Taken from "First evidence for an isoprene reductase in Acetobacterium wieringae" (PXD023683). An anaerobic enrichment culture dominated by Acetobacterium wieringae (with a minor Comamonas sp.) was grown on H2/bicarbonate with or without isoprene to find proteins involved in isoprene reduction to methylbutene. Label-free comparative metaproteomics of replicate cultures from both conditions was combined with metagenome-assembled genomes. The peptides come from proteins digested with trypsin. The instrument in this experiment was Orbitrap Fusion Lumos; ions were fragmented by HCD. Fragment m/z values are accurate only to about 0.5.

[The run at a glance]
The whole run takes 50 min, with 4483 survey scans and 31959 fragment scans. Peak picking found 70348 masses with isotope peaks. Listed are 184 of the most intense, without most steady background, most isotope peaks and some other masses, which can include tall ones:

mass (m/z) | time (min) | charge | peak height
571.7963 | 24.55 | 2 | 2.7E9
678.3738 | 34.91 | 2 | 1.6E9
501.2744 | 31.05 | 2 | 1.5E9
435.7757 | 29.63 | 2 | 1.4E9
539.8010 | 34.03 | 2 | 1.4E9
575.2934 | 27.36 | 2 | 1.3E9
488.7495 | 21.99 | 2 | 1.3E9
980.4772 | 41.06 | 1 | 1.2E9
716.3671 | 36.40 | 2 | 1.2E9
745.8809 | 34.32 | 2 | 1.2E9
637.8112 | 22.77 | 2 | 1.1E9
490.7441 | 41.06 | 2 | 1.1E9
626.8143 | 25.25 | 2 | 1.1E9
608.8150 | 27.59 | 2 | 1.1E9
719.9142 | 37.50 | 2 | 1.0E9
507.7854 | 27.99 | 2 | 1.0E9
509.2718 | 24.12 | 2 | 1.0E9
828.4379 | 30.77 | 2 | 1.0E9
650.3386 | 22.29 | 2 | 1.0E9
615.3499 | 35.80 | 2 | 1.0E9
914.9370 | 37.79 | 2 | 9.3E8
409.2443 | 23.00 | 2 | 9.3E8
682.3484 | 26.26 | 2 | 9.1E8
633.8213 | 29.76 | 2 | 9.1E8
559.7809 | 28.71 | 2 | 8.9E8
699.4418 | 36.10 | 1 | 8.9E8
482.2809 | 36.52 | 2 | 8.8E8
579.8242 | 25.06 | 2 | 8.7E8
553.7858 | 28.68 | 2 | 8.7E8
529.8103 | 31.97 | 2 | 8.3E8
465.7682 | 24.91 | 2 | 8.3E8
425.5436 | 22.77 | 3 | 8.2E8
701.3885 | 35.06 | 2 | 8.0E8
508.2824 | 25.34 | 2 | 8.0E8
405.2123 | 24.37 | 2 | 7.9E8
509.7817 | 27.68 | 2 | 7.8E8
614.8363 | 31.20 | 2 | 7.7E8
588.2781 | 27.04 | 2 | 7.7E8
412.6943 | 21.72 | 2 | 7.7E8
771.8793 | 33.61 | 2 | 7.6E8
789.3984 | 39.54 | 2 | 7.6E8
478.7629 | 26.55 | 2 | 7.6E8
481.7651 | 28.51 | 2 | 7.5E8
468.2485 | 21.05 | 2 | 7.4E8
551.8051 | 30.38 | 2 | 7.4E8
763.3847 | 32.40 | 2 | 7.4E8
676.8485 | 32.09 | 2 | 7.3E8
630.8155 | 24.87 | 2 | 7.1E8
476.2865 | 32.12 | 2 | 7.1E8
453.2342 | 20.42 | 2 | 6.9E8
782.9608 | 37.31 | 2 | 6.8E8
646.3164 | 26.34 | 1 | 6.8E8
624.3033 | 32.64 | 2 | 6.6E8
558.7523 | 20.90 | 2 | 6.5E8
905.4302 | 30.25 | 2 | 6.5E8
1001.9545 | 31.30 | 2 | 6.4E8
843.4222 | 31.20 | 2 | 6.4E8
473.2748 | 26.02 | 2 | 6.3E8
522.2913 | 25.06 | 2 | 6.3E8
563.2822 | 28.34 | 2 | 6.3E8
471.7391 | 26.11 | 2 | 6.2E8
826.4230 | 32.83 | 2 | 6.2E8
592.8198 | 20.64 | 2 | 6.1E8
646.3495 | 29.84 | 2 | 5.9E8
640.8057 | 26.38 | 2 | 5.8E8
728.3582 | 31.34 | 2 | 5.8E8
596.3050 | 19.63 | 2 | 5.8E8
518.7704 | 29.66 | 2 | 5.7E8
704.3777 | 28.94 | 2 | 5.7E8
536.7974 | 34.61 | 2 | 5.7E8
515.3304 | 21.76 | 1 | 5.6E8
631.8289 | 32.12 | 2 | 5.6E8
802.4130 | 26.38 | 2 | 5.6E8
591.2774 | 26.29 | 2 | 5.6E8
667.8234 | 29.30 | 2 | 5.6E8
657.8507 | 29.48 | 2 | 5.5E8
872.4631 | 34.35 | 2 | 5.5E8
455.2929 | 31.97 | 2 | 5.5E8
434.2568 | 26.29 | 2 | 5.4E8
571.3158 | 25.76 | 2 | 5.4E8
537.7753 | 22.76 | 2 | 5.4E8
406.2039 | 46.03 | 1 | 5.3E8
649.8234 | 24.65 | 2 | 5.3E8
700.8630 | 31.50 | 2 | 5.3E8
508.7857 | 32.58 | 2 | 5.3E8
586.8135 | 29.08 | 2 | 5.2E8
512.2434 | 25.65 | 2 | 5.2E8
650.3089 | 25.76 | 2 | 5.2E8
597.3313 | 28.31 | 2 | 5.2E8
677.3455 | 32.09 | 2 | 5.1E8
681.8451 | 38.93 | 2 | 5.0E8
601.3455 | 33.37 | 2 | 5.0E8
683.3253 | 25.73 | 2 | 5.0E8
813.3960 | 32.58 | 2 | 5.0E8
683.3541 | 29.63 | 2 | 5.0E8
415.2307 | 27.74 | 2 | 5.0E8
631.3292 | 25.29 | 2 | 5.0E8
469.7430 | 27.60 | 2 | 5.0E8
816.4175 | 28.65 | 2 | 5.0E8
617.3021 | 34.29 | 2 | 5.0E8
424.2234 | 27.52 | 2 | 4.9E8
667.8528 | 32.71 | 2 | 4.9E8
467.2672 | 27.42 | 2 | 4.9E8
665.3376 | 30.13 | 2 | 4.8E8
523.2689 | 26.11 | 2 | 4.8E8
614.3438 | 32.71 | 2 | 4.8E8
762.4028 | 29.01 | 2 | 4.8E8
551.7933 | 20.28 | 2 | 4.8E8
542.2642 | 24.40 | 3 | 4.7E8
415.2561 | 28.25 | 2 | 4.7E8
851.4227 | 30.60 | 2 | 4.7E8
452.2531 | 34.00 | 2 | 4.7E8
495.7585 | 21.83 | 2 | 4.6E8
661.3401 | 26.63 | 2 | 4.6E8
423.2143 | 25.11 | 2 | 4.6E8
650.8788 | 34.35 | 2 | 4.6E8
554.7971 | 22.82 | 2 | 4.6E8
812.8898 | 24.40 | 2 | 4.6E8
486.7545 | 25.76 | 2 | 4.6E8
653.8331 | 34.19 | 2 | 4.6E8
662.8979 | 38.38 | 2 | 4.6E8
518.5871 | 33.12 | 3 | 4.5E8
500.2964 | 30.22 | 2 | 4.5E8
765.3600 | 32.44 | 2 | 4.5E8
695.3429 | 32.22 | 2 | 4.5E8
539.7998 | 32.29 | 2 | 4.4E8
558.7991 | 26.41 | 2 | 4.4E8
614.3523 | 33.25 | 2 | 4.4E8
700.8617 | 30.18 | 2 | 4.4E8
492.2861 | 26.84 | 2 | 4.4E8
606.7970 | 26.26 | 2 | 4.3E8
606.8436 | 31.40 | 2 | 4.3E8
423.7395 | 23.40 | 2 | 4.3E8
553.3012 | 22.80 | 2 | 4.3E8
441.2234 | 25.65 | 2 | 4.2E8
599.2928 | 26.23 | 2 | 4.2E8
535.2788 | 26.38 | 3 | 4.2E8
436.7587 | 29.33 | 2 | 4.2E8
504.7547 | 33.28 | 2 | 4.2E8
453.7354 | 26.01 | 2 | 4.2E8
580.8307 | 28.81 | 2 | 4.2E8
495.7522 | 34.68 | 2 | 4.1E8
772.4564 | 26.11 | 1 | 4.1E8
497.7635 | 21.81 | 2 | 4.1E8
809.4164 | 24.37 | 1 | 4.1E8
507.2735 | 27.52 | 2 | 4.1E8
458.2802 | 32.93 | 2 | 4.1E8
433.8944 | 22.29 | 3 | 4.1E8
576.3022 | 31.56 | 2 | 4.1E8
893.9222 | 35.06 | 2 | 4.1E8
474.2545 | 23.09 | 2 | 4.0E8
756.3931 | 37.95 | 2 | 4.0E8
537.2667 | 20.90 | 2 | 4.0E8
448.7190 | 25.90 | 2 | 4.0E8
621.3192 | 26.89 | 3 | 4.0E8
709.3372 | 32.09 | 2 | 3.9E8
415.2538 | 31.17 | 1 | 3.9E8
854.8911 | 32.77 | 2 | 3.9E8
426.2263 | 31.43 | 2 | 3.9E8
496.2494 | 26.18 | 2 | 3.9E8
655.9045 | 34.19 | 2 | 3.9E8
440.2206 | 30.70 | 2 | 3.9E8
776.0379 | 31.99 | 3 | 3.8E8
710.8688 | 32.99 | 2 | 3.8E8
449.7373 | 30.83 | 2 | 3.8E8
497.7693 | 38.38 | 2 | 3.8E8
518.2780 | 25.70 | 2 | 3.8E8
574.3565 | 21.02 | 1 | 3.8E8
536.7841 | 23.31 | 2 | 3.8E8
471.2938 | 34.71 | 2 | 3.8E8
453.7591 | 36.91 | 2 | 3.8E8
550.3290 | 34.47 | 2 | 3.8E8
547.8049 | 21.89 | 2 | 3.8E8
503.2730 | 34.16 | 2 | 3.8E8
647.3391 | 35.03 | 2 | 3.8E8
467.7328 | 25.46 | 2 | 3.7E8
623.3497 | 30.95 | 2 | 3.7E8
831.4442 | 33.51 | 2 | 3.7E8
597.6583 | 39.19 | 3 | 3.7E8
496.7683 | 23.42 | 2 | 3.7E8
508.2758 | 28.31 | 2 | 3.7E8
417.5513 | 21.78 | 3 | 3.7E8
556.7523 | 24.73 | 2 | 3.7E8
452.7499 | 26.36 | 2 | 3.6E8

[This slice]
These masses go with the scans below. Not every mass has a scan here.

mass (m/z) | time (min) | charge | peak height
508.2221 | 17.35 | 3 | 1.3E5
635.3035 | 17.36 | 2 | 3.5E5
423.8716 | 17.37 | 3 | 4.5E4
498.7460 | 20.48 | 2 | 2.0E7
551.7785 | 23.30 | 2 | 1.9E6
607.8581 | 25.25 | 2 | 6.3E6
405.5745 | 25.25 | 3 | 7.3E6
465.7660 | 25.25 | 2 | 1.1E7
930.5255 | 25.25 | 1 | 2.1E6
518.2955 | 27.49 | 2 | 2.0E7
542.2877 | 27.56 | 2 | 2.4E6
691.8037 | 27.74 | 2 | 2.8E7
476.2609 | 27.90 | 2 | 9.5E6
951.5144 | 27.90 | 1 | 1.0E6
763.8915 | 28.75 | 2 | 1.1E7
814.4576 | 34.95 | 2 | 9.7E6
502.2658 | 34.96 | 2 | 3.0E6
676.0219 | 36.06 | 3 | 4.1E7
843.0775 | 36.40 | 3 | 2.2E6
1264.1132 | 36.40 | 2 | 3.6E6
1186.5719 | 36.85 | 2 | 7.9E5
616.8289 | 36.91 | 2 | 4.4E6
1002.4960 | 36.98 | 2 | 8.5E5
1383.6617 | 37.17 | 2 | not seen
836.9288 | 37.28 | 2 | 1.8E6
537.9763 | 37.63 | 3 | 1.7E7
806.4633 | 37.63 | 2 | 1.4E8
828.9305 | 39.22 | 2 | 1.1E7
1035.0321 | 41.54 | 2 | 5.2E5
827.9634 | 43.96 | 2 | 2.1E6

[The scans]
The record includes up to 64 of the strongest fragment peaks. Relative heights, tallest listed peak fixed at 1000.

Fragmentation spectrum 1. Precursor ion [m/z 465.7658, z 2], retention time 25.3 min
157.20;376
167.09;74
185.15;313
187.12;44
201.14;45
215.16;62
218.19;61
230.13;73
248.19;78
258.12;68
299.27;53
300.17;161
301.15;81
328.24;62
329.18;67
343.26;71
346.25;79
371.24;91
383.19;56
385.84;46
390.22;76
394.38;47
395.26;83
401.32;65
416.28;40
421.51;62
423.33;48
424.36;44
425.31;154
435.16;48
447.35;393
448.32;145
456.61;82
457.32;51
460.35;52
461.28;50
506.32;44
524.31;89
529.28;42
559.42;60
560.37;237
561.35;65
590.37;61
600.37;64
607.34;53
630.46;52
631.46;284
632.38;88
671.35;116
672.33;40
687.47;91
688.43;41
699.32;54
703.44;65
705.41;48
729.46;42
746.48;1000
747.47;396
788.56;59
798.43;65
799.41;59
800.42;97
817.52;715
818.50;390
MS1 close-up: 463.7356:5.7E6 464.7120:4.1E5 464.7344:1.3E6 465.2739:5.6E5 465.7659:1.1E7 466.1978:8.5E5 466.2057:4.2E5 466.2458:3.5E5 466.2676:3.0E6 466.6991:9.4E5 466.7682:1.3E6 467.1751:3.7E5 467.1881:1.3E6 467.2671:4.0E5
Annotation:
- y2 +AK, 218.19
- y3 +Q, 346.25
- y4 +T, 447.35
- y5 +I, 560.37
- y6 +A, 631.46
- y7 +D, 746.48
- y8 +A, 817.52
- b2 +IA, 185.15
- b3 +D, 300.17
- b4 +A, 371.24
- y2-17, 201.14
- y3-18, 328.24
- y3-17, 329.18
- y7-17, 729.46
- y8-17, 800.42
- b2-18, 167.09
- a2, 157.20
- a4, 343.26
- prec-18^2, 456.61
- y4 13C, 448.32
- y5 13C, 561.35
- y6 13C, 632.38
- y7 13C, 747.47
- y8 13C, 818.50
Sequence: IADAITQAK (very strong, 99%)

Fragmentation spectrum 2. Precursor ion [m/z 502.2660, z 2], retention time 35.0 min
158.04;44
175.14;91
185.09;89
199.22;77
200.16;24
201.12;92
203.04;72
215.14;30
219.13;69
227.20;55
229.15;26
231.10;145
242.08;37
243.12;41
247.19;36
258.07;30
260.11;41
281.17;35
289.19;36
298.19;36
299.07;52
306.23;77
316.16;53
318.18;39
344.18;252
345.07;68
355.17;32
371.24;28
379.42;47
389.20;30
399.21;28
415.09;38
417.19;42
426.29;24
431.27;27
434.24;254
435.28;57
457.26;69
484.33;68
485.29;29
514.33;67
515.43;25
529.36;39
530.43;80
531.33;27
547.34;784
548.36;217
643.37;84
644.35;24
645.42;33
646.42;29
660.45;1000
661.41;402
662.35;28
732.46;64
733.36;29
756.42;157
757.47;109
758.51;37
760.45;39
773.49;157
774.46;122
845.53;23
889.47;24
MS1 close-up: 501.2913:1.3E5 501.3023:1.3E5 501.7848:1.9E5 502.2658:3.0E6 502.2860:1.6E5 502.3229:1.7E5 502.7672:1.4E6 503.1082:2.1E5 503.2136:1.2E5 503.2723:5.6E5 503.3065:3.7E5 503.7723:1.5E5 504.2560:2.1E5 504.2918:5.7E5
Annotation:
- y1 +R, 175.14
- y2 +M, 306.23
- y3 +Q, 434.24
- y4 +L, 547.34
- y5 +L, 660.45
- y6 +I, 773.49
- b2 +DD, 231.10
- b3 +I, 344.18
- b4 +L, 457.26
- y2-17, 289.19
- y3-17, 417.19
- y4-18, 529.36
- y5-17, 643.37
- y6-17, 756.42
- a2, 203.04
- a3, 316.16
- y3 13C, 435.28
- y4 13C, 548.36
- y5-17 13C, 644.35
- y5 13C, 661.41
Sequence: DDILLQMR (very strong, 99%)

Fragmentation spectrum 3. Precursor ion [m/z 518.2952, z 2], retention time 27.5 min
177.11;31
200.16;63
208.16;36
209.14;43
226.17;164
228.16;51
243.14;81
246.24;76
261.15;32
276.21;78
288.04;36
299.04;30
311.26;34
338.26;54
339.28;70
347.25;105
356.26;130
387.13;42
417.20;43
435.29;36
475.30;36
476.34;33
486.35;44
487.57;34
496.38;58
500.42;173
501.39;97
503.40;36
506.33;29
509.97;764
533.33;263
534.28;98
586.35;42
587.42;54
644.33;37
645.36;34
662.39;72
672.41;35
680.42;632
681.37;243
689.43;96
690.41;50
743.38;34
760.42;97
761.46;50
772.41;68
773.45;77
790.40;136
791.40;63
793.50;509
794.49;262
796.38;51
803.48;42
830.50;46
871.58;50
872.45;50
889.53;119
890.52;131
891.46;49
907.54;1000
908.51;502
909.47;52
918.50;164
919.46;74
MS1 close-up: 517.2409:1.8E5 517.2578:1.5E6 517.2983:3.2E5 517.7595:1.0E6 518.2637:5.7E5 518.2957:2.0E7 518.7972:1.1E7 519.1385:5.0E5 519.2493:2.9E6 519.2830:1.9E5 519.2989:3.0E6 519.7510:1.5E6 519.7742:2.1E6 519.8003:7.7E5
Annotation:
- y2 +VK, 246.24
- y3 +T, 347.25
- y5 +GE, 533.33
- y6 +F, 680.42
- y7 +I, 793.50
- y8 +N, 907.54
- b2 +KN, 243.14
- b3 +I, 356.26
- b4 +F, 503.40
- b6 +GE, 689.43
- b7 +T, 790.40
- b8 +V, 889.53
- y6-18, 662.39
- y8-17, 890.52
- b2-17, 226.17
- b3-18, 338.26
- b3-17, 339.28
- b4-17, 486.35
- b6-17, 672.41
- b7-18, 772.41
- b7-17, 773.45
- b8-18, 871.58
- b8-17, 872.45
- y5 13C, 534.28
- y6 13C, 681.37
- b6 13C, 690.41
- b7 13C, 791.40
- y7 13C, 794.49
- y8-17 13C, 891.46
- y8 13C, 908.51
Sequence: KNIFGETVK (very strong, 99%)

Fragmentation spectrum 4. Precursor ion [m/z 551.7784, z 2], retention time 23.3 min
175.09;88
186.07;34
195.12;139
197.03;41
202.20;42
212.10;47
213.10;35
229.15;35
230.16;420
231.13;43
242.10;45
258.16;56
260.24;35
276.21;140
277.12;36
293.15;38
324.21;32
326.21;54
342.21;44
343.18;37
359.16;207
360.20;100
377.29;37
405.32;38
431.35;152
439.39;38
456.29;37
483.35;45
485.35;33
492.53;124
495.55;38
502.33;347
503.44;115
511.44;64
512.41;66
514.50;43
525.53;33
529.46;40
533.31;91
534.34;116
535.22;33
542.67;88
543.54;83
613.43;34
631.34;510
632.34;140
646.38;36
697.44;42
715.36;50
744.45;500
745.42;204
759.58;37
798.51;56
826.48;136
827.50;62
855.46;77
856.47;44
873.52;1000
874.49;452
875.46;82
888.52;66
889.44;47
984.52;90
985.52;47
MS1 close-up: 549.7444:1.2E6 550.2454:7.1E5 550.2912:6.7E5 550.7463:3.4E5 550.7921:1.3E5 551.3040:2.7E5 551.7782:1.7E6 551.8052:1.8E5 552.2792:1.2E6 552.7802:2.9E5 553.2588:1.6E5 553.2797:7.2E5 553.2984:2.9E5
Annotation:
- y1 +R, 175.09
- y3 +NA, 360.20
- y4 +A, 431.35
- y5 +A, 502.33
- y6 +E, 631.34
- y7 +L, 744.45
- y8 +E, 873.52
- b2 +TQ, 230.16
- b3 +E, 359.16
- y2-17, 229.15
- y5-17, 485.35
- y6-18, 613.43
- y8-18, 855.46
- y9-17, 984.52
- y9-18^2, 492.53
- b2-18, 212.10
- a2, 202.20
- a7, 715.36
- prec-18^2, 542.67
- y5 13C, 503.44
- y6 13C, 632.34
- y7 13C, 745.42
- y8 13C, 874.49
- y9-17 13C, 985.52
Sequence: TQELEAANAR (very strong, 99%)

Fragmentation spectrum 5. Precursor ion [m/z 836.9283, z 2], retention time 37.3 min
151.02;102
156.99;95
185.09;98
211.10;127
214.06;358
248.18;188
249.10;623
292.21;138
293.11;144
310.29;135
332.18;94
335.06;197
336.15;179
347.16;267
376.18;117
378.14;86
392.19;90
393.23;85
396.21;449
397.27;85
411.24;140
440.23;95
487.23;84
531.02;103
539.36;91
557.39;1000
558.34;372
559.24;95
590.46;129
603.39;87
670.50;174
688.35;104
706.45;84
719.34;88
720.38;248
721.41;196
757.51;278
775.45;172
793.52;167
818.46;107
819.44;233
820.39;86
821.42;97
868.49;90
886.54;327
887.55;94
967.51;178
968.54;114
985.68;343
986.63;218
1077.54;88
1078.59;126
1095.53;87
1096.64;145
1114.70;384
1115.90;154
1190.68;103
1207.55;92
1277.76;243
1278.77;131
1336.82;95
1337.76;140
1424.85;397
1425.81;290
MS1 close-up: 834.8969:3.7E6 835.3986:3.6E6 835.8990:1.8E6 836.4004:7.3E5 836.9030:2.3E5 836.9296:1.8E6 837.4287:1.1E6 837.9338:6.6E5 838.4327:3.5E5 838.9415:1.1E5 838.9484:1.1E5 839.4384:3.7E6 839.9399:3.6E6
Annotation:
- y2 +TK, 248.18
- y3 +V, 347.16
- y5 +PI, 557.39
- y6 +L, 670.50
- y7 +S, 757.51
- y8 +E, 886.54
- y9 +V, 985.68
- y10 +E, 1114.70
- y11 +Y, 1277.76
- y12 +F, 1424.85
- b2 +TM(ox), 249.10
- b3 +F, 396.21
- b4 +Y, 559.24
- b5 +E, 688.35
- y5-18, 539.36
- y10-18, 1096.64
- b3-18, 378.14
- b3 13C, 397.27
- y5 13C, 558.34
- y8 13C, 887.55
- y9 13C, 986.63
- y10 13C, 1115.90
- y11 13C, 1278.77
Sequence: TM(ox)FYEVESLPIVTK (very strong, 99%)

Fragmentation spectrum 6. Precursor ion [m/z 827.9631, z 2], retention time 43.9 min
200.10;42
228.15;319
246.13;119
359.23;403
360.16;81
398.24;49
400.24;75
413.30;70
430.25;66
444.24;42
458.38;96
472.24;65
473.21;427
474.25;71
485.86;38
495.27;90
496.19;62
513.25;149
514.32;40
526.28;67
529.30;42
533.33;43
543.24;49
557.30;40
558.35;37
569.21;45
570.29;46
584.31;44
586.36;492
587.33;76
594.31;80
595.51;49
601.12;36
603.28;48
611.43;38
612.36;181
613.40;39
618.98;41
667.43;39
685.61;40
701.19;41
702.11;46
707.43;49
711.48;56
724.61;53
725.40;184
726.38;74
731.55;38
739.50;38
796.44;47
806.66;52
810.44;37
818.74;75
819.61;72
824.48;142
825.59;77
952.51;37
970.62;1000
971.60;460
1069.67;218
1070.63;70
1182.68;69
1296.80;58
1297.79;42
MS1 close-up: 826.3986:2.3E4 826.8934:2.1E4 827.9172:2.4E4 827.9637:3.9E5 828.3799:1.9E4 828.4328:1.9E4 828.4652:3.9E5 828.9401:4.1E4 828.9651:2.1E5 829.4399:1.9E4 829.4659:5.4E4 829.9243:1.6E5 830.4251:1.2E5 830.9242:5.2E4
Annotation:
- y2 +VK, 246.13
- y4 +VI, 458.38
- y9, 970.62
- y9^2, 485.86
- y10 +V, 1069.67
- y11 +L, 1182.68
- b2 +(carb)-AI, 228.15
- b4 +MN, 473.21
- b5 +L, 586.36
- y9-18, 952.51
- b6-18, 667.43
- a2, 200.10
- b3 or y3, 359.23
- b4 13C, 474.25
- b5 13C, 587.33
- y9 13C, 971.60
- y10 13C, 1070.63
Sequence: (carb)-AIMNLVPATQDVIVK (strong, 90%)

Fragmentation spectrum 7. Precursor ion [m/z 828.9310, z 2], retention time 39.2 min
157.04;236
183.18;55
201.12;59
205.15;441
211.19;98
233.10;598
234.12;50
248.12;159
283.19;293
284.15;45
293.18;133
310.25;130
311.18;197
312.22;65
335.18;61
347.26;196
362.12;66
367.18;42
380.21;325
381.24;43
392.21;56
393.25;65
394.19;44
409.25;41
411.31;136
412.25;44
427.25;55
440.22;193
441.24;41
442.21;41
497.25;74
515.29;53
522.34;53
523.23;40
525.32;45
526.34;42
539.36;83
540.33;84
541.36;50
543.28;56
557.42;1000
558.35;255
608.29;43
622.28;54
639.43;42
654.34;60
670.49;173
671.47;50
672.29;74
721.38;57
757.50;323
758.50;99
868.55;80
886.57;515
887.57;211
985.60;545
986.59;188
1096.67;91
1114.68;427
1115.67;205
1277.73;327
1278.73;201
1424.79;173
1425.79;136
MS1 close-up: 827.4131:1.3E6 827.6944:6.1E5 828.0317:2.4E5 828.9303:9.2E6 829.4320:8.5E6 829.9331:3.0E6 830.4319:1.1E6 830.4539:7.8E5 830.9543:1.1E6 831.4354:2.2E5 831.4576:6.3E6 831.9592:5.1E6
Relative to scan 5, the neutral mass is about 15.99 Da lighter. Shared peaks include that scan's y5, y6, y7, y8, y9, y10, y11 and y12. Moved by the same mass: that scan's b2 to 233.10, b3 to 380.21, b4 to 543.28, b5 to 672.29.
Annotation:
- y2 +TK, 248.12
- y3 +V, 347.26
- y5 +PI, 557.42
- y6 +L, 670.49
- y7 +S, 757.50
- y8 +E, 886.57
- y9 +V, 985.60
- y10 +E, 1114.68
- y11 +Y, 1277.73
- y11^2, 639.43
- y12 +F, 1424.79
- b2 +TM, 233.10
- b3 +F, 380.21
- b4 +Y, 543.28
- b5 +E, 672.29
- y5-18, 539.36
- y5-17, 540.33
- y8-18, 868.55
- y10-18, 1096.67
- b3-18, 362.12
- b4-18, 525.32
- b5-18, 654.34
- a2, 205.15
- a4, 515.29
- b3 13C, 381.24
- y5 13C, 558.35
- y6 13C, 671.47
- y7 13C, 758.50
- y8 13C, 887.57
- y9 13C, 986.59
- y10 13C, 1115.67
- y11 13C, 1278.73
- y12 13C, 1425.79
Sequence: TMFYEVESLPIVTK (very strong, 99%)

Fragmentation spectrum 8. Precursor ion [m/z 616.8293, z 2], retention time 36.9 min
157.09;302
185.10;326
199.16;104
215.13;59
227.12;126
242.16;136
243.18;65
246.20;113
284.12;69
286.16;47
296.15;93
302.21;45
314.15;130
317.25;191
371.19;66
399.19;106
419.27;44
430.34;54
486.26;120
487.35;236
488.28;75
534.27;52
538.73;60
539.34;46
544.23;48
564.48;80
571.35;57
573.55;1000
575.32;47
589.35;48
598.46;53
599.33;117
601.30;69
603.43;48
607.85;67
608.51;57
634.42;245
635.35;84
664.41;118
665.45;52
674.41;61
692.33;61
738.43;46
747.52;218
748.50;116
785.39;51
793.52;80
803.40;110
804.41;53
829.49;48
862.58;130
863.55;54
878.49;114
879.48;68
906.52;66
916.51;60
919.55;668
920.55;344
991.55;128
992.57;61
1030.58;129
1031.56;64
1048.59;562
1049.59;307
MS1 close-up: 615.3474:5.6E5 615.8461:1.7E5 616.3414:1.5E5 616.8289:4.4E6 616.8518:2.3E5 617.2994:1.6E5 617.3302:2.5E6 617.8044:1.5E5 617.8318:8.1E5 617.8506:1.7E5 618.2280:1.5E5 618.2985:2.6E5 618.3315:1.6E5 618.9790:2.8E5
Annotation:
- y2 +VK, 246.20
- y3 +A, 317.25
- y4 +I, 430.34
- y5 +G, 487.35
- y6 +F, 634.42
- y7 +L, 747.52
- y8 +D, 862.58
- y9 +G, 919.55
- y10 +E, 1048.59
- y11^2 +P, 573.55
- b2 +SP, 185.10
- b3 +E, 314.15
- b4 +G, 371.19
- b5 +D, 486.26
- b6 +L, 599.33
- b8 +FG, 803.40
- b9 +I, 916.51
- y10-18, 1030.58
- b3-18, 296.15
- b8-18, 785.39
- a2, 157.09
- a3, 286.16
- a6, 571.35
- prec-18^2, 607.85
- y5 13C, 488.28
- y6 13C, 635.35
- y7 13C, 748.50
- b8 13C, 804.41
- y8 13C, 863.55
- y9 13C, 920.55
- y10 13C, 1049.59
Sequence: SPEGDLFGIAVK (very strong, 99%)

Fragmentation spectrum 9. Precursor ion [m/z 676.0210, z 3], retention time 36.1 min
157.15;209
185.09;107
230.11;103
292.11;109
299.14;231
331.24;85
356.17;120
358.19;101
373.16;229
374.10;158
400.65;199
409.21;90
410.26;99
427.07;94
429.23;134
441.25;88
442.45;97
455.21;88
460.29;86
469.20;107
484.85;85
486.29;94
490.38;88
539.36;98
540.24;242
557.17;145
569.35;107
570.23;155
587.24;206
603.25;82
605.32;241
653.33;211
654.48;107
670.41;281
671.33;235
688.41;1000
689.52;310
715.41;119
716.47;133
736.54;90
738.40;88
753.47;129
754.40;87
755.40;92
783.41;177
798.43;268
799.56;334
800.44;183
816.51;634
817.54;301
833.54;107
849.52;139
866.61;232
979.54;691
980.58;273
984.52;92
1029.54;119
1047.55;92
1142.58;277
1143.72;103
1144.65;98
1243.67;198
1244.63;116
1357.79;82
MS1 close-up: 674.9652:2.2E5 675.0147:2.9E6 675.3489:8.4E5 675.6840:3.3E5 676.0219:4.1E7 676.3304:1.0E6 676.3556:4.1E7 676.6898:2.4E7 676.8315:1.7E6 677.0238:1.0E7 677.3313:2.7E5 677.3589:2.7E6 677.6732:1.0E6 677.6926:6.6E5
Annotation:
- y3 +ALK, 331.24
- y5 +QQ, 587.24
- y6 +T, 688.41
- y7 +Q, 816.51
- y8 +Y, 979.54
- y8^2, 490.38
- y9 +Y, 1142.58
- y10 +T, 1243.67
- b2 +LA, 185.09
- b3 +N, 299.14
- b5 +EE, 557.17
- b7 +LL, 783.41
- b9 +TY, 1047.55
- y4-18, 441.25
- y5-18, 569.35
- y7-18, 798.43
- b4-18, 410.26
- b5-18, 539.36
- b5-17, 540.24
- b6-17, 653.33
- b9-18, 1029.54
- a2, 157.15
- a7, 755.40
- y13^2 or y7-17, 799.56
- b6-17 13C, 654.48
- y6 13C, 689.52
- y7 13C, 817.54
- y8 13C, 980.58
- y9 13C, 1143.72
- y10 13C, 1244.63
Sequence: LANEELLTYYQTQQALK (very strong, 99%)

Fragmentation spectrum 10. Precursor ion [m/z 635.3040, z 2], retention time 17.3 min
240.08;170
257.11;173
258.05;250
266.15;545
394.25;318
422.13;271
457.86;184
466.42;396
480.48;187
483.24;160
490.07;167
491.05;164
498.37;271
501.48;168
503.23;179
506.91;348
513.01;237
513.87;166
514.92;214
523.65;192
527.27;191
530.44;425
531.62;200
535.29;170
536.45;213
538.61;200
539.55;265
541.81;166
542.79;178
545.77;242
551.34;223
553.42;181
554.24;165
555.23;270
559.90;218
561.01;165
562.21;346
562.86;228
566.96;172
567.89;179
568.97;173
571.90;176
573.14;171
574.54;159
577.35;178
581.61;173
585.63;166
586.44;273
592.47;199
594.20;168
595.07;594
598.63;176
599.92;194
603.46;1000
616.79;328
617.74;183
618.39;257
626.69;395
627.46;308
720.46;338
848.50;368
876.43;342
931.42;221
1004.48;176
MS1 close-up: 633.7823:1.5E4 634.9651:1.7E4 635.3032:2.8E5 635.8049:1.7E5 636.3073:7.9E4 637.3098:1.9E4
Annotation:
- y3 +M(ox)QQ, 422.13
- y7, 876.43
- y8 +K, 1004.48
- y9^2 +Q, 566.96
- b2 +HQ, 266.15
- b3 +K, 394.25
- b5 +PT, 592.47
- b6 +Q, 720.46
- b7 +Q, 848.50
- y2-18, 257.11
- prec-18^2, 626.69
Sequence: HQKPTQQM(ox)QQ (very strong, 99%)

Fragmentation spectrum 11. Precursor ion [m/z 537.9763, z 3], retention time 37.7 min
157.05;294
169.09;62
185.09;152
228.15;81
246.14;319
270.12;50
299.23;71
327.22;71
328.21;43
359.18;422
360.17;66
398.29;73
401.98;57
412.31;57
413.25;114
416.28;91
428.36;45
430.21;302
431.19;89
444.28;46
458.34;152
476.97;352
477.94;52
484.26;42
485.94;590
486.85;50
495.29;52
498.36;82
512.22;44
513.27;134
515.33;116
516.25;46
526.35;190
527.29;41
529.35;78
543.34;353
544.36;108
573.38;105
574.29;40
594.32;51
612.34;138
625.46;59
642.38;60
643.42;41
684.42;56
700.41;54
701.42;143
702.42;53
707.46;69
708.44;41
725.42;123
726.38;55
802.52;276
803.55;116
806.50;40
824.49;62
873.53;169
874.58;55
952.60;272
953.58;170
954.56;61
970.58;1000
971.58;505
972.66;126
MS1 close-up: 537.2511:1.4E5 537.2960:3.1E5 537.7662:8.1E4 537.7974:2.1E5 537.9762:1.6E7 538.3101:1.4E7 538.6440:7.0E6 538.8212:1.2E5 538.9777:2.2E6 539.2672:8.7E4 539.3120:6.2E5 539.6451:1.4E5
Against scan 6, this peptide measures about 43.00 Da lighter. The peaks in common include scan 6's y2, y4, y9 and y9^2. Moved by the same mass: that scan's b2 to 185.09, b4 to 430.21, b5 to 543.34.
Annotation:
- y2 +VK, 246.14
- y3 +I, 359.18
- y4 +V, 458.34
- y5 +D, 573.38
- y6 +Q, 701.42
- y7 +T, 802.52
- y7^2, 401.98
- y8 +A, 873.53
- y9 +P, 970.58
- y9^2, 485.94
- b2 +AI, 185.09
- b4 +MN, 430.21
- b5 +L, 543.34
- b6 +V, 642.38
- y2-18, 228.15
- y9-18^2, 476.97
- b4-17, 413.25
- a2, 157.05
- a5, 515.33
- y10-18^2 or b5-17, 526.35
- y3 13C, 360.17
- b4 13C, 431.19
- b5 13C, 544.36
- y5 13C, 574.29
- y6 13C, 702.42
- y7 13C, 803.55
- y8 13C, 874.58
- y9 13C, 971.58
Sequence: AIMNLVPATQDVIVK (very strong, 99%)

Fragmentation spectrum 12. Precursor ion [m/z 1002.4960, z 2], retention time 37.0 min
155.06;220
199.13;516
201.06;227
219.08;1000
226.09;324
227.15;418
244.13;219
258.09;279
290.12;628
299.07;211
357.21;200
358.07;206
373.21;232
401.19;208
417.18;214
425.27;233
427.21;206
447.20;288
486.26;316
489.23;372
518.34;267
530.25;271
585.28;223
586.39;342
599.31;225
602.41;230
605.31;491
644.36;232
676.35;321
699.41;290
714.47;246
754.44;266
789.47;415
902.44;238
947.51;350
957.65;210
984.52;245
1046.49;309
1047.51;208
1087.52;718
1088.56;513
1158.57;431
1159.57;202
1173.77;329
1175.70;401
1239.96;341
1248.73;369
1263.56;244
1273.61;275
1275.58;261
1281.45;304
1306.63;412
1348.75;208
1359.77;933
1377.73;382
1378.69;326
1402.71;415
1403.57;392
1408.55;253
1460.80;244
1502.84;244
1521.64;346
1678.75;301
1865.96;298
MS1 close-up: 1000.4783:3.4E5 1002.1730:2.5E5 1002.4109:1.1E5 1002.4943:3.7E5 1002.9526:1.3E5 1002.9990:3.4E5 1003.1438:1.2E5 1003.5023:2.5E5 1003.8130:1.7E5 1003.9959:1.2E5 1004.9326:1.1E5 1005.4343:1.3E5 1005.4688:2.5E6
Annotation:
- y4, 489.23
- y5 +I, 602.41
- y8 +TDE, 947.51
- y9 +V, 1046.49
- y10 +E, 1175.70
- y11 +M, 1306.63
- y12 +A, 1377.73
- y15 +DGE, 1678.75
- b2 +II, 227.15
- b11, 1158.57
- b12 +D, 1273.61
- b13 +E, 1402.71
- y2-18, 244.13
- y3-18, 357.21
- y5-17, 585.28
- y6-17, 714.47
- a2, 199.13
- a6, 599.31
- y9 13C, 1047.51
- b11 13C, 1159.57
- y12 13C, 1378.69
- b13 13C, 1403.57
Sequence: IIVDGEAMEVTDEINLDK (very strong, 99%)

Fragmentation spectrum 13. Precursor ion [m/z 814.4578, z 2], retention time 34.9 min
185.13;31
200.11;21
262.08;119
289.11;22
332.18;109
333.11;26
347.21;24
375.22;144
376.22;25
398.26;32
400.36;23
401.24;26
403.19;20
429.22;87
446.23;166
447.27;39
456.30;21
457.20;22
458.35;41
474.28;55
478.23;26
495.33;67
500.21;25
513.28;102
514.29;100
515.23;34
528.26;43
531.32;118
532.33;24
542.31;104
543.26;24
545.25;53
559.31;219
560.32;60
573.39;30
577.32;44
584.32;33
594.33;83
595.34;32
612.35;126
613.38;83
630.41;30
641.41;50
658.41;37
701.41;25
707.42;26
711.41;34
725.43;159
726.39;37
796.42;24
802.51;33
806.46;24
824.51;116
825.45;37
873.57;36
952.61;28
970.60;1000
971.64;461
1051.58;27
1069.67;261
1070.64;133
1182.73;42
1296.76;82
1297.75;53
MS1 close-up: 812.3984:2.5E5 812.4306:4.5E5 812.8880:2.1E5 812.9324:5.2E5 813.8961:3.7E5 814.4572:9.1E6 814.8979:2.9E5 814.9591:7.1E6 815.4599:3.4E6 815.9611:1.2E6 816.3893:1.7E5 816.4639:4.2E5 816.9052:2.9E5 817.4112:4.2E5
Against scan 11, the neutral mass is about 15.99 Da heavier. The peaks in common include that scan's b2, y4, y5, y6, y7, y8 and y9. Moved by the same mass: scan 11's b4 to 446.23, b5 to 559.31, b6 to 658.41.
Annotation:
- y4, 458.35
- y5 +D, 573.39
- y6 +Q, 701.41
- y7 +T, 802.51
- y8 +A, 873.57
- y9 +P, 970.60
- y10 +V, 1069.67
- y11 +L, 1182.73
- y12 +N, 1296.76
- b2 +AI, 185.13
- b3 +M(ox), 332.18
- b4 +N, 446.23
- b5 +L, 559.31
- b6 +V, 658.41
- y9-18, 952.61
- y10-18, 1051.58
- b4-17, 429.22
- b5-17, 542.31
- b6-17, 641.41
- a5, 531.32
- a6, 630.41
- b4 13C, 447.27
- b5-17 13C, 543.26
- b5 13C, 560.32
- y9 13C, 971.64
- y10 13C, 1070.64
- y12 13C, 1297.75
Sequence: AIM(ox)NLVPATQDVIVK (very strong, 99%)

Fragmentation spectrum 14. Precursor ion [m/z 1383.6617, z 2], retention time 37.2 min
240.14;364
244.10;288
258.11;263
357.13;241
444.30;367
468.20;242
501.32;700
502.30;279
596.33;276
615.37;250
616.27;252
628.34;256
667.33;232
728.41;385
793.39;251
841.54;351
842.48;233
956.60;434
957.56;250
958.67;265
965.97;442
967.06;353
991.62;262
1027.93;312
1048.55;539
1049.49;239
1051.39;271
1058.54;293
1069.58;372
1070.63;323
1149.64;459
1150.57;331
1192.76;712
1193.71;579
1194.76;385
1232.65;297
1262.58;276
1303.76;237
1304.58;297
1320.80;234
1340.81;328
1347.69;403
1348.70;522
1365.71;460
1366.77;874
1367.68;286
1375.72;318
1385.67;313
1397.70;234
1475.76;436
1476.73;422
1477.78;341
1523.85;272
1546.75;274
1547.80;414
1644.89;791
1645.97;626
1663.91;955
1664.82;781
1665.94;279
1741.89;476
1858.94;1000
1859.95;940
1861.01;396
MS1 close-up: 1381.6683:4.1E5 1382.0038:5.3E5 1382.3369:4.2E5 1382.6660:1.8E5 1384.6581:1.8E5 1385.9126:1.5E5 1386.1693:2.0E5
Annotation:
- y3 +IPK, 357.13
- y6 +SGD, 616.27
- y9 +PDY, 991.62
- y10 +G, 1048.55
- y11 +T, 1149.64
- y12 +I, 1262.58
- y13 +L, 1375.72
- y2 or a3, 244.10
- y10 13C, 1049.49
- y11 13C, 1150.57
Sequence: ITGSGSDNPDQTAFLITGPDYSGDIPK (strong, 90%)

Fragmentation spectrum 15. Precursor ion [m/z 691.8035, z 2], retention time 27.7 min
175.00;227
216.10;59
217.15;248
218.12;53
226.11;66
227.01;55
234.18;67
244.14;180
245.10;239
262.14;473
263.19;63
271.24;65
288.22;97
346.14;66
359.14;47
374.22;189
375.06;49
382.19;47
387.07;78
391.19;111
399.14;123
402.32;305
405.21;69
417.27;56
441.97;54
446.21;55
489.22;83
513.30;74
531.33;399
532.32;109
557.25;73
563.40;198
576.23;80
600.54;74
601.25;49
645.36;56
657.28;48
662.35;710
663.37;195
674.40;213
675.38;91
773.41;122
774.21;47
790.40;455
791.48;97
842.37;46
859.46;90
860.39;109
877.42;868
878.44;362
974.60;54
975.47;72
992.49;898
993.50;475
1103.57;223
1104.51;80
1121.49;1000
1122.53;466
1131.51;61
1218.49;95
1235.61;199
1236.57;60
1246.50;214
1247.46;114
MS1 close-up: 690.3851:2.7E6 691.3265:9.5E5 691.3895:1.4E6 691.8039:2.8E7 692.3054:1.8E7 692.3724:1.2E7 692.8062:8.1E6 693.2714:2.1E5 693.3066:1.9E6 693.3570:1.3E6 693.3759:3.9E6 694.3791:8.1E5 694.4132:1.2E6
Annotation:
- y1 +R, 175.00
- y2 +I, 288.22
- y3 +N, 402.32
- y4 +E, 531.33
- y5 +M, 662.35
- y6 +Q, 790.40
- y7 +S, 877.42
- y8 +D, 992.49
- y9 +E, 1121.49
- y10 +N, 1235.61
- b2 +FN, 262.14
- b3 +E, 391.19
- y2-17, 271.24
- y4-18, 513.30
- y5-17, 645.36
- y6-17, 773.41
- y7-18, 859.46
- y7-17, 860.39
- y8-18, 974.60
- y8-17, 975.47
- y9-18, 1103.57
- y10-17, 1218.49
- b2-18, 244.14
- b2-17, 245.10
- b3-17, 374.22
- b4-17, 489.22
- b5-17, 576.23
- a2, 234.18
- b3-17 13C, 375.06
- y4 13C, 532.32
- y5 13C, 663.37
- y6-17 13C, 774.21
- y6 13C, 791.48
- y7 13C, 878.44
- y8 13C, 993.50
- y9 13C, 1122.53
- y10 13C, 1236.57
Sequence: FNEDSQMENIR (very strong, 99%)

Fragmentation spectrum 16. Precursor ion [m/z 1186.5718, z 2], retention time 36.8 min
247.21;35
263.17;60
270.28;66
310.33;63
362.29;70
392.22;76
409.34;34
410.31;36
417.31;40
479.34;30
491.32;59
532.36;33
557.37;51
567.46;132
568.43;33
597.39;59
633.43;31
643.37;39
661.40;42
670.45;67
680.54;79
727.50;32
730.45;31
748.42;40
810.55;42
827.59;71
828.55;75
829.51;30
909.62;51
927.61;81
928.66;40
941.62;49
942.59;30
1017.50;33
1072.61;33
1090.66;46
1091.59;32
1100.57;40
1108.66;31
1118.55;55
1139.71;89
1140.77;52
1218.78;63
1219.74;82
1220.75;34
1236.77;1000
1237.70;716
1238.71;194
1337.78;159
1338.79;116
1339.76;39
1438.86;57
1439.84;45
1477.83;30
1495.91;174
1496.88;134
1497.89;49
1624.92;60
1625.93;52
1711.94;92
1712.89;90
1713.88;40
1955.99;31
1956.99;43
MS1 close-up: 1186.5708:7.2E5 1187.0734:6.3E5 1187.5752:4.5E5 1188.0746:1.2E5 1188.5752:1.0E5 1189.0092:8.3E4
Annotation: -
Sequence: no reliable match

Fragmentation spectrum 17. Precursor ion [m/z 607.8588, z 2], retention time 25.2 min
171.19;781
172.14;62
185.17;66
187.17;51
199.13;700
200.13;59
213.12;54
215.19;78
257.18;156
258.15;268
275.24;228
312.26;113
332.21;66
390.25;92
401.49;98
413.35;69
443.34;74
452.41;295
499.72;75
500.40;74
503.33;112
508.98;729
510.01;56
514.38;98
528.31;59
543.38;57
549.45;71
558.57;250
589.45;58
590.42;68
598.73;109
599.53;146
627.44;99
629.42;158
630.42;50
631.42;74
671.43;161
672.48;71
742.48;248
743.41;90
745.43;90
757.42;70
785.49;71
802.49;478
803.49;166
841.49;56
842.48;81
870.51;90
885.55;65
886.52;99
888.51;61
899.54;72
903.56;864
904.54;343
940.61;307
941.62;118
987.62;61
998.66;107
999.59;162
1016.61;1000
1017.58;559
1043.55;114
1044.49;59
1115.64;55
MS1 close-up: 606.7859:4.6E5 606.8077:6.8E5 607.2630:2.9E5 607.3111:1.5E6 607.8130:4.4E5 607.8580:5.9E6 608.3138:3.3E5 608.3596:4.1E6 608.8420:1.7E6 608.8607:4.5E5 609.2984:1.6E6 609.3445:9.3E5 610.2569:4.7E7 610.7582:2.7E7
Annotation:
- y2 +QK, 275.24
- y3 +D, 390.25
- y4 +L, 503.33
- y5 +K, 631.42
- y6 +N, 745.43
- y7 +G, 802.49
- y8 +T, 903.56
- y9 +L, 1016.61
- y9^2, 508.98
- y10 +V, 1115.64
- y10^2, 558.57
- b2 +VV, 199.13
- b3 +L, 312.26
- b4 +T, 413.35
- b9, 940.61
- y2-18, 257.18
- y2-17, 258.15
- y7-17, 785.49
- y8-18, 885.55
- y8-17, 886.52
- y9-18, 998.66
- y9-17, 999.59
- a2, 171.19
- y8^2 or b5-18, 452.41
- prec-18^2, 598.73
- y7 13C, 803.49
- y8 13C, 904.54
- b9 13C, 941.62
- y9 13C, 1017.58
Sequence: VVLTGNKLDQK (very strong, 99%)

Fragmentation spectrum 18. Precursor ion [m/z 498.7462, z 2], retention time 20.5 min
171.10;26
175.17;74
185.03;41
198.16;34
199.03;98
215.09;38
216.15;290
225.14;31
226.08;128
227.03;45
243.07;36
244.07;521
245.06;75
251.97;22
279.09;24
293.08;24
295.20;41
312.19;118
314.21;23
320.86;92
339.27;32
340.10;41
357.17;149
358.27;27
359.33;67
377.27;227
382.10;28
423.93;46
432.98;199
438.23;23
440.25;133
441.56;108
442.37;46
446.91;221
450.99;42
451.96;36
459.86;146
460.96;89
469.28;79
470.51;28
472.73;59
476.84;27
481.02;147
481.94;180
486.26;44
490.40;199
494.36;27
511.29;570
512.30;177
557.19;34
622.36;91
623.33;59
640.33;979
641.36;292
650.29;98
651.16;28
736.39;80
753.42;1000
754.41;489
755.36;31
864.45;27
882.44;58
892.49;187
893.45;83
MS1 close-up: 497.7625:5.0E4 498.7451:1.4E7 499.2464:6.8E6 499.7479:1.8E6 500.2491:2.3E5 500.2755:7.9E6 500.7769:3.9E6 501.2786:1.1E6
Annotation:
- y1 +R, 175.17
- y2 +H, 312.19
- y3 +Q, 440.25
- y4 +A, 511.29
- y5 +E, 640.33
- y5^2, 320.86
- y6 +L, 753.42
- y6^2, 377.27
- y7 +E, 882.44
- b2 +NE, 244.07
- b3 +L, 357.17
- b4 +E, 486.26
- b5 +A, 557.19
- y2-17, 295.20
- y5-18, 622.36
- y6-17, 736.39
- y7-18, 864.45
- b2-18, 226.08
- b3-18, 339.27
- b3-17, 340.10
- b4-17, 469.28
- a2, 216.15
- b3 13C, 358.27
- y4 13C, 512.30
- y5 13C, 641.36
- y6 13C, 754.41
Sequence: NELEAQHR (very strong, 99%)

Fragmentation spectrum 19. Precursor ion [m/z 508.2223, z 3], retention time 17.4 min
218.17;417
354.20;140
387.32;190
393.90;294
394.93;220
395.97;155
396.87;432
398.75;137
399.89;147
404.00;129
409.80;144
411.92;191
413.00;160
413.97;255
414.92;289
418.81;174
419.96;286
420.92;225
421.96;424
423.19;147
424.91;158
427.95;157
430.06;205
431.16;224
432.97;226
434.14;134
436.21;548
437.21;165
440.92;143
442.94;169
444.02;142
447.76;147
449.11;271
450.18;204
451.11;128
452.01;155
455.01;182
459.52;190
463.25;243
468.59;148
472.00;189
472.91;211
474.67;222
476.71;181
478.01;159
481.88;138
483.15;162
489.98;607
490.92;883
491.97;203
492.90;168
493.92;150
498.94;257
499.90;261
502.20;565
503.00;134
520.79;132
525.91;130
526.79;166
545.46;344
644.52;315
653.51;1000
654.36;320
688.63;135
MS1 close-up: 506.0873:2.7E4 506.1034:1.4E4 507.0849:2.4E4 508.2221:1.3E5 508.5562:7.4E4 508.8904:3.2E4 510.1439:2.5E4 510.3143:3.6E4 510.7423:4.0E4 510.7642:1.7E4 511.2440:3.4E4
Annotation:
- y2 +AK, 218.17
- y9^2, 520.79
- b4, 483.15
- b11^2, 653.51
- b3 or b6^2, 354.20
- b11^3 or y11^3, 436.21
- prec-18^3, 502.20
Sequence: TDHEHSPDRN(deam)DAK (strong, 85%)

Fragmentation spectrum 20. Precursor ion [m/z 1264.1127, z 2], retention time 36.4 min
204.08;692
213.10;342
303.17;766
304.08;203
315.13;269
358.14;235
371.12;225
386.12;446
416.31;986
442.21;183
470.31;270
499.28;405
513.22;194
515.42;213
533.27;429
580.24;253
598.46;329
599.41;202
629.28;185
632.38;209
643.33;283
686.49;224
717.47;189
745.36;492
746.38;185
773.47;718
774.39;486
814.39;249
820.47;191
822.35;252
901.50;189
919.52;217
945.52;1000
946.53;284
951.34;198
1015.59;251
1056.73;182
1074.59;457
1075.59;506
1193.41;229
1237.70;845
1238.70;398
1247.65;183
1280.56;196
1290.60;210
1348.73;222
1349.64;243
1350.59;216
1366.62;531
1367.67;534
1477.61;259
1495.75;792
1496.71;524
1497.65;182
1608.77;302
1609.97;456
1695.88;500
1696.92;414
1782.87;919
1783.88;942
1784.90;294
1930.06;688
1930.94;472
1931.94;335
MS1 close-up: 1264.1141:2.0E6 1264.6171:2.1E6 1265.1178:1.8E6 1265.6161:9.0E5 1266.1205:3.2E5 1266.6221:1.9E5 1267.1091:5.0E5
Annotation:
- y2 +GK, 204.08
- y3 +V, 303.17
- y4 +I, 416.31
- y5 +V, 515.42
- y6 +N, 629.28
- y7 +G, 686.49
- y8 +S, 773.47
- y10 +GD, 945.52
- y11 +E, 1074.59
- y12 +Y, 1237.70
- y13 +E, 1366.62
- y14 +E, 1495.75
- y15 +L, 1608.77
- y16 +S, 1695.88
- y17 +S, 1782.87
- y18 +F, 1930.06
- b2 +VL, 213.10
- b5 +AGE, 470.31
- b6 +Q, 598.46
- b7 +F, 745.36
- b9 +SS, 919.52
- b12 +LEE, 1290.60
- y13-18, 1348.73
- y13-17, 1349.64
- y14-18, 1477.61
- b6-18, 580.24
- b8-18, 814.39
- b9-18, 901.50
- b10-17, 1015.59
- a5, 442.21
- a7, 717.47
- b7 13C, 746.38
- y10 13C, 946.53
- y12 13C, 1238.70
- y13-17 13C, 1350.59
- y13 13C, 1367.67
- y14 13C, 1496.71
- y16 13C, 1696.92
- y17 13C, 1783.88
- y18 13C, 1930.94
Sequence: VLAGEQFSSLEEYEGDSGNVIVGK (very strong, 99%)

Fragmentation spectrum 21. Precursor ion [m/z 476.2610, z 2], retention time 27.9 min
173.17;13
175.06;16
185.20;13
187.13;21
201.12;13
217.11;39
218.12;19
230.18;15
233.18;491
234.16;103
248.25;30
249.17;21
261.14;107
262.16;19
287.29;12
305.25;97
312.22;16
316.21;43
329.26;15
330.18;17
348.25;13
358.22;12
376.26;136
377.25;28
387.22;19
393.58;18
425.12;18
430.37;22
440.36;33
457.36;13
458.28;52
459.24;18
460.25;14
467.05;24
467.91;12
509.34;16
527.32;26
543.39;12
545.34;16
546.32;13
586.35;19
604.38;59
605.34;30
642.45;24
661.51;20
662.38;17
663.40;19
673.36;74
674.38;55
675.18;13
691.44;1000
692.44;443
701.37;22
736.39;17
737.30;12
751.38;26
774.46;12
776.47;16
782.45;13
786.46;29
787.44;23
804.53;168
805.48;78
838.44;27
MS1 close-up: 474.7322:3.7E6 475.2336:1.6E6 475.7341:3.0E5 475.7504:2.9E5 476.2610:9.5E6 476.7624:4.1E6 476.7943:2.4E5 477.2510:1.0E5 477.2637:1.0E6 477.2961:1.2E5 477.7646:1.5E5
Annotation:
- y2 +TK, 248.25
- y3 +G, 305.25
- y4 +A, 376.26
- y6 +EV, 604.38
- y7 +S, 691.44
- y8 +L, 804.53
- b2 +FL, 261.14
- b8, 805.48
- y5-17, 458.28
- y7-18, 673.36
- y8-18, 786.46
- a2, 233.18
- y4 13C, 377.25
- y6 13C, 605.34
- y7 13C, 692.44
Sequence: FLSEVAGTK (very strong, 99%)

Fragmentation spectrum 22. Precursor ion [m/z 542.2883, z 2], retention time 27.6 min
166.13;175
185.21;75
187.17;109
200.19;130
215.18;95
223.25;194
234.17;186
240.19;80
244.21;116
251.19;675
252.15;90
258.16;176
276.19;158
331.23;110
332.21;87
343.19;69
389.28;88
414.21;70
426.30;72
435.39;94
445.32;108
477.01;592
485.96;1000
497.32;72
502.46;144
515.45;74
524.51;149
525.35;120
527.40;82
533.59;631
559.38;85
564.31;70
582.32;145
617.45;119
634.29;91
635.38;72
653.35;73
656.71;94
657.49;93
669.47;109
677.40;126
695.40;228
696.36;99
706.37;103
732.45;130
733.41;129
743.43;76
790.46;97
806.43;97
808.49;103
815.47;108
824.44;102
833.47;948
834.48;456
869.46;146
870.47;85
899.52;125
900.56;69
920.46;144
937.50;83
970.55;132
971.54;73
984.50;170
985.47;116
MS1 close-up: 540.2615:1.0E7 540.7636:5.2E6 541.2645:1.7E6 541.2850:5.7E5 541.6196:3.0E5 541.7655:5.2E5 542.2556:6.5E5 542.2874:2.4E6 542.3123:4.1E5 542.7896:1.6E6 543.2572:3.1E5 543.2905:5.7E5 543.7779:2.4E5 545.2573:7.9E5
Annotation:
- y2 +EK, 276.19
- y3 +L, 389.28
- y4 +L, 502.46
- y5 +D, 617.45
- y6 +D, 732.45
- y7 +T, 833.47
- y8 +H, 970.55
- y8^2, 485.96
- b2 +LH, 251.19
- b5 +TDD, 582.32
- b6 +L, 695.40
- b7 +L, 808.49
- b8 +E, 937.50
- y2-18, 258.16
- y7-18, 815.47
- y8-18^2, 477.01
- b5-18, 564.31
- b6-18, 677.40
- b7-18, 790.46
- a2, 223.25
- b4^2 or b2-17, 234.17
- prec-18^2, 533.59
- b6 13C, 696.36
- y7 13C, 834.48
- y8 13C, 971.54
Sequence: LHTDDLLEK (very strong, 99%)

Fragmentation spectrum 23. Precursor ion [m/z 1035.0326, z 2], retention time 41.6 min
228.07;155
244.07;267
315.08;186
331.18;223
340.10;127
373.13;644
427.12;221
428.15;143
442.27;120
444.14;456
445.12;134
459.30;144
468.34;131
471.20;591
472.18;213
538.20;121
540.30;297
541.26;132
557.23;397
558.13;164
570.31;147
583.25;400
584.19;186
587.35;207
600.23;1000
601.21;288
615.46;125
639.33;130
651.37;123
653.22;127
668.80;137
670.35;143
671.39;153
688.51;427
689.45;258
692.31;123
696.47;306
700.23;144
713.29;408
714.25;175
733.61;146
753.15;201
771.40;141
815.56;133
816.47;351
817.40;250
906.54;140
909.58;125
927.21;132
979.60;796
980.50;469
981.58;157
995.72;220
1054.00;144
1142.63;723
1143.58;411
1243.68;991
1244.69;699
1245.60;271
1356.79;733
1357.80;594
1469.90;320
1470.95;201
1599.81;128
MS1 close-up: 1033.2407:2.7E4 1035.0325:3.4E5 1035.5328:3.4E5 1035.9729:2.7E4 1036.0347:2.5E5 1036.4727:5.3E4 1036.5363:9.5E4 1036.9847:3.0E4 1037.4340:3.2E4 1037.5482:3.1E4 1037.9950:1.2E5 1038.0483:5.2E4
Relative to scan 9, this peptide measures about 43.01 Da heavier. The peaks in common include that scan's y3, y5, y6, y7, y8, y9 and y10. Shifted by that mass: scan 9's b2 to 228.07, b5 to 600.23.
Annotation:
- y3 +ALK, 331.18
- y4 +Q, 459.30
- y5 +Q, 587.35
- y6 +T, 688.51
- y7 +Q, 816.47
- y8 +Y, 979.60
- y9 +Y, 1142.63
- y10 +T, 1243.68
- y11 +L, 1356.79
- y12 +L, 1469.90
- b2 +(carb)-LA, 228.07
- b4 +NE, 471.20
- b5 +E, 600.23
- b6 +L, 713.29
- y4-17, 442.27
- y5-17, 570.31
- y6-17, 671.39
- b5-17, 583.25
- b8-18, 909.58
- b4 13C, 472.18
- b5-17 13C, 584.19
- b5 13C, 601.21
- b6 13C, 714.25
- y8 13C, 980.50
- y9 13C, 1143.58
- y10 13C, 1244.69
- y11 13C, 1357.80
- y12 13C, 1470.95
Sequence: (carb)-LANEELLTYYQTQQALK (weak, 60%)

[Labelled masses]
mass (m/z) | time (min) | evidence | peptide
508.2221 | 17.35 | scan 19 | TDHEHSPDRN(deam)DAK
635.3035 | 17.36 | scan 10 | HQKPTQQM(ox)QQ
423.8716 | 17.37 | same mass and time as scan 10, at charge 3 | HQKPTQQM(ox)QQ
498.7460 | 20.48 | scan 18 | NELEAQHR
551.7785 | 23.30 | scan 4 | TQELEAANAR
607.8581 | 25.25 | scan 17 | VVLTGNKLDQK
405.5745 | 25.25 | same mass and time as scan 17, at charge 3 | VVLTGNKLDQK
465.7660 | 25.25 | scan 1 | IADAITQAK
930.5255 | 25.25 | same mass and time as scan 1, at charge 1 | IADAITQAK
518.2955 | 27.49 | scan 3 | KNIFGETVK
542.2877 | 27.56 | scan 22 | LHTDDLLEK
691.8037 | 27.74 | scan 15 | FNEDSQMENIR
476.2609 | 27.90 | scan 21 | FLSEVAGTK
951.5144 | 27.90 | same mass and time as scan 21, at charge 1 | FLSEVAGTK
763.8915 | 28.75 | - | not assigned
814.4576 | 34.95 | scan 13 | AIM(ox)NLVPATQDVIVK
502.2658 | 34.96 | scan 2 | DDILLQMR
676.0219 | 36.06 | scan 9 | LANEELLTYYQTQQALK
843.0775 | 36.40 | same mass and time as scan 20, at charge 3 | VLAGEQFSSLEEYEGDSGNVIVGK
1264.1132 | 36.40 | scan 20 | VLAGEQFSSLEEYEGDSGNVIVGK
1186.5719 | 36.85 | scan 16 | not assigned
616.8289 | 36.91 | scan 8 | SPEGDLFGIAVK
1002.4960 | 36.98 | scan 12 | IIVDGEAMEVTDEINLDK
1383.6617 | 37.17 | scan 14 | ITGSGSDNPDQTAFLITGPDYSGDIPK
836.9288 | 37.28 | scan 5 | TM(ox)FYEVESLPIVTK
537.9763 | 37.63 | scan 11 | AIMNLVPATQDVIVK
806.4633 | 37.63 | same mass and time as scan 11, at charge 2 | AIMNLVPATQDVIVK
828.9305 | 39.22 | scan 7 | TMFYEVESLPIVTK
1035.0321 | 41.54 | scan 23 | (carb)-LANEELLTYYQTQQALK (uncertain)
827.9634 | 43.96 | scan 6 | (carb)-AIMNLVPATQDVIVK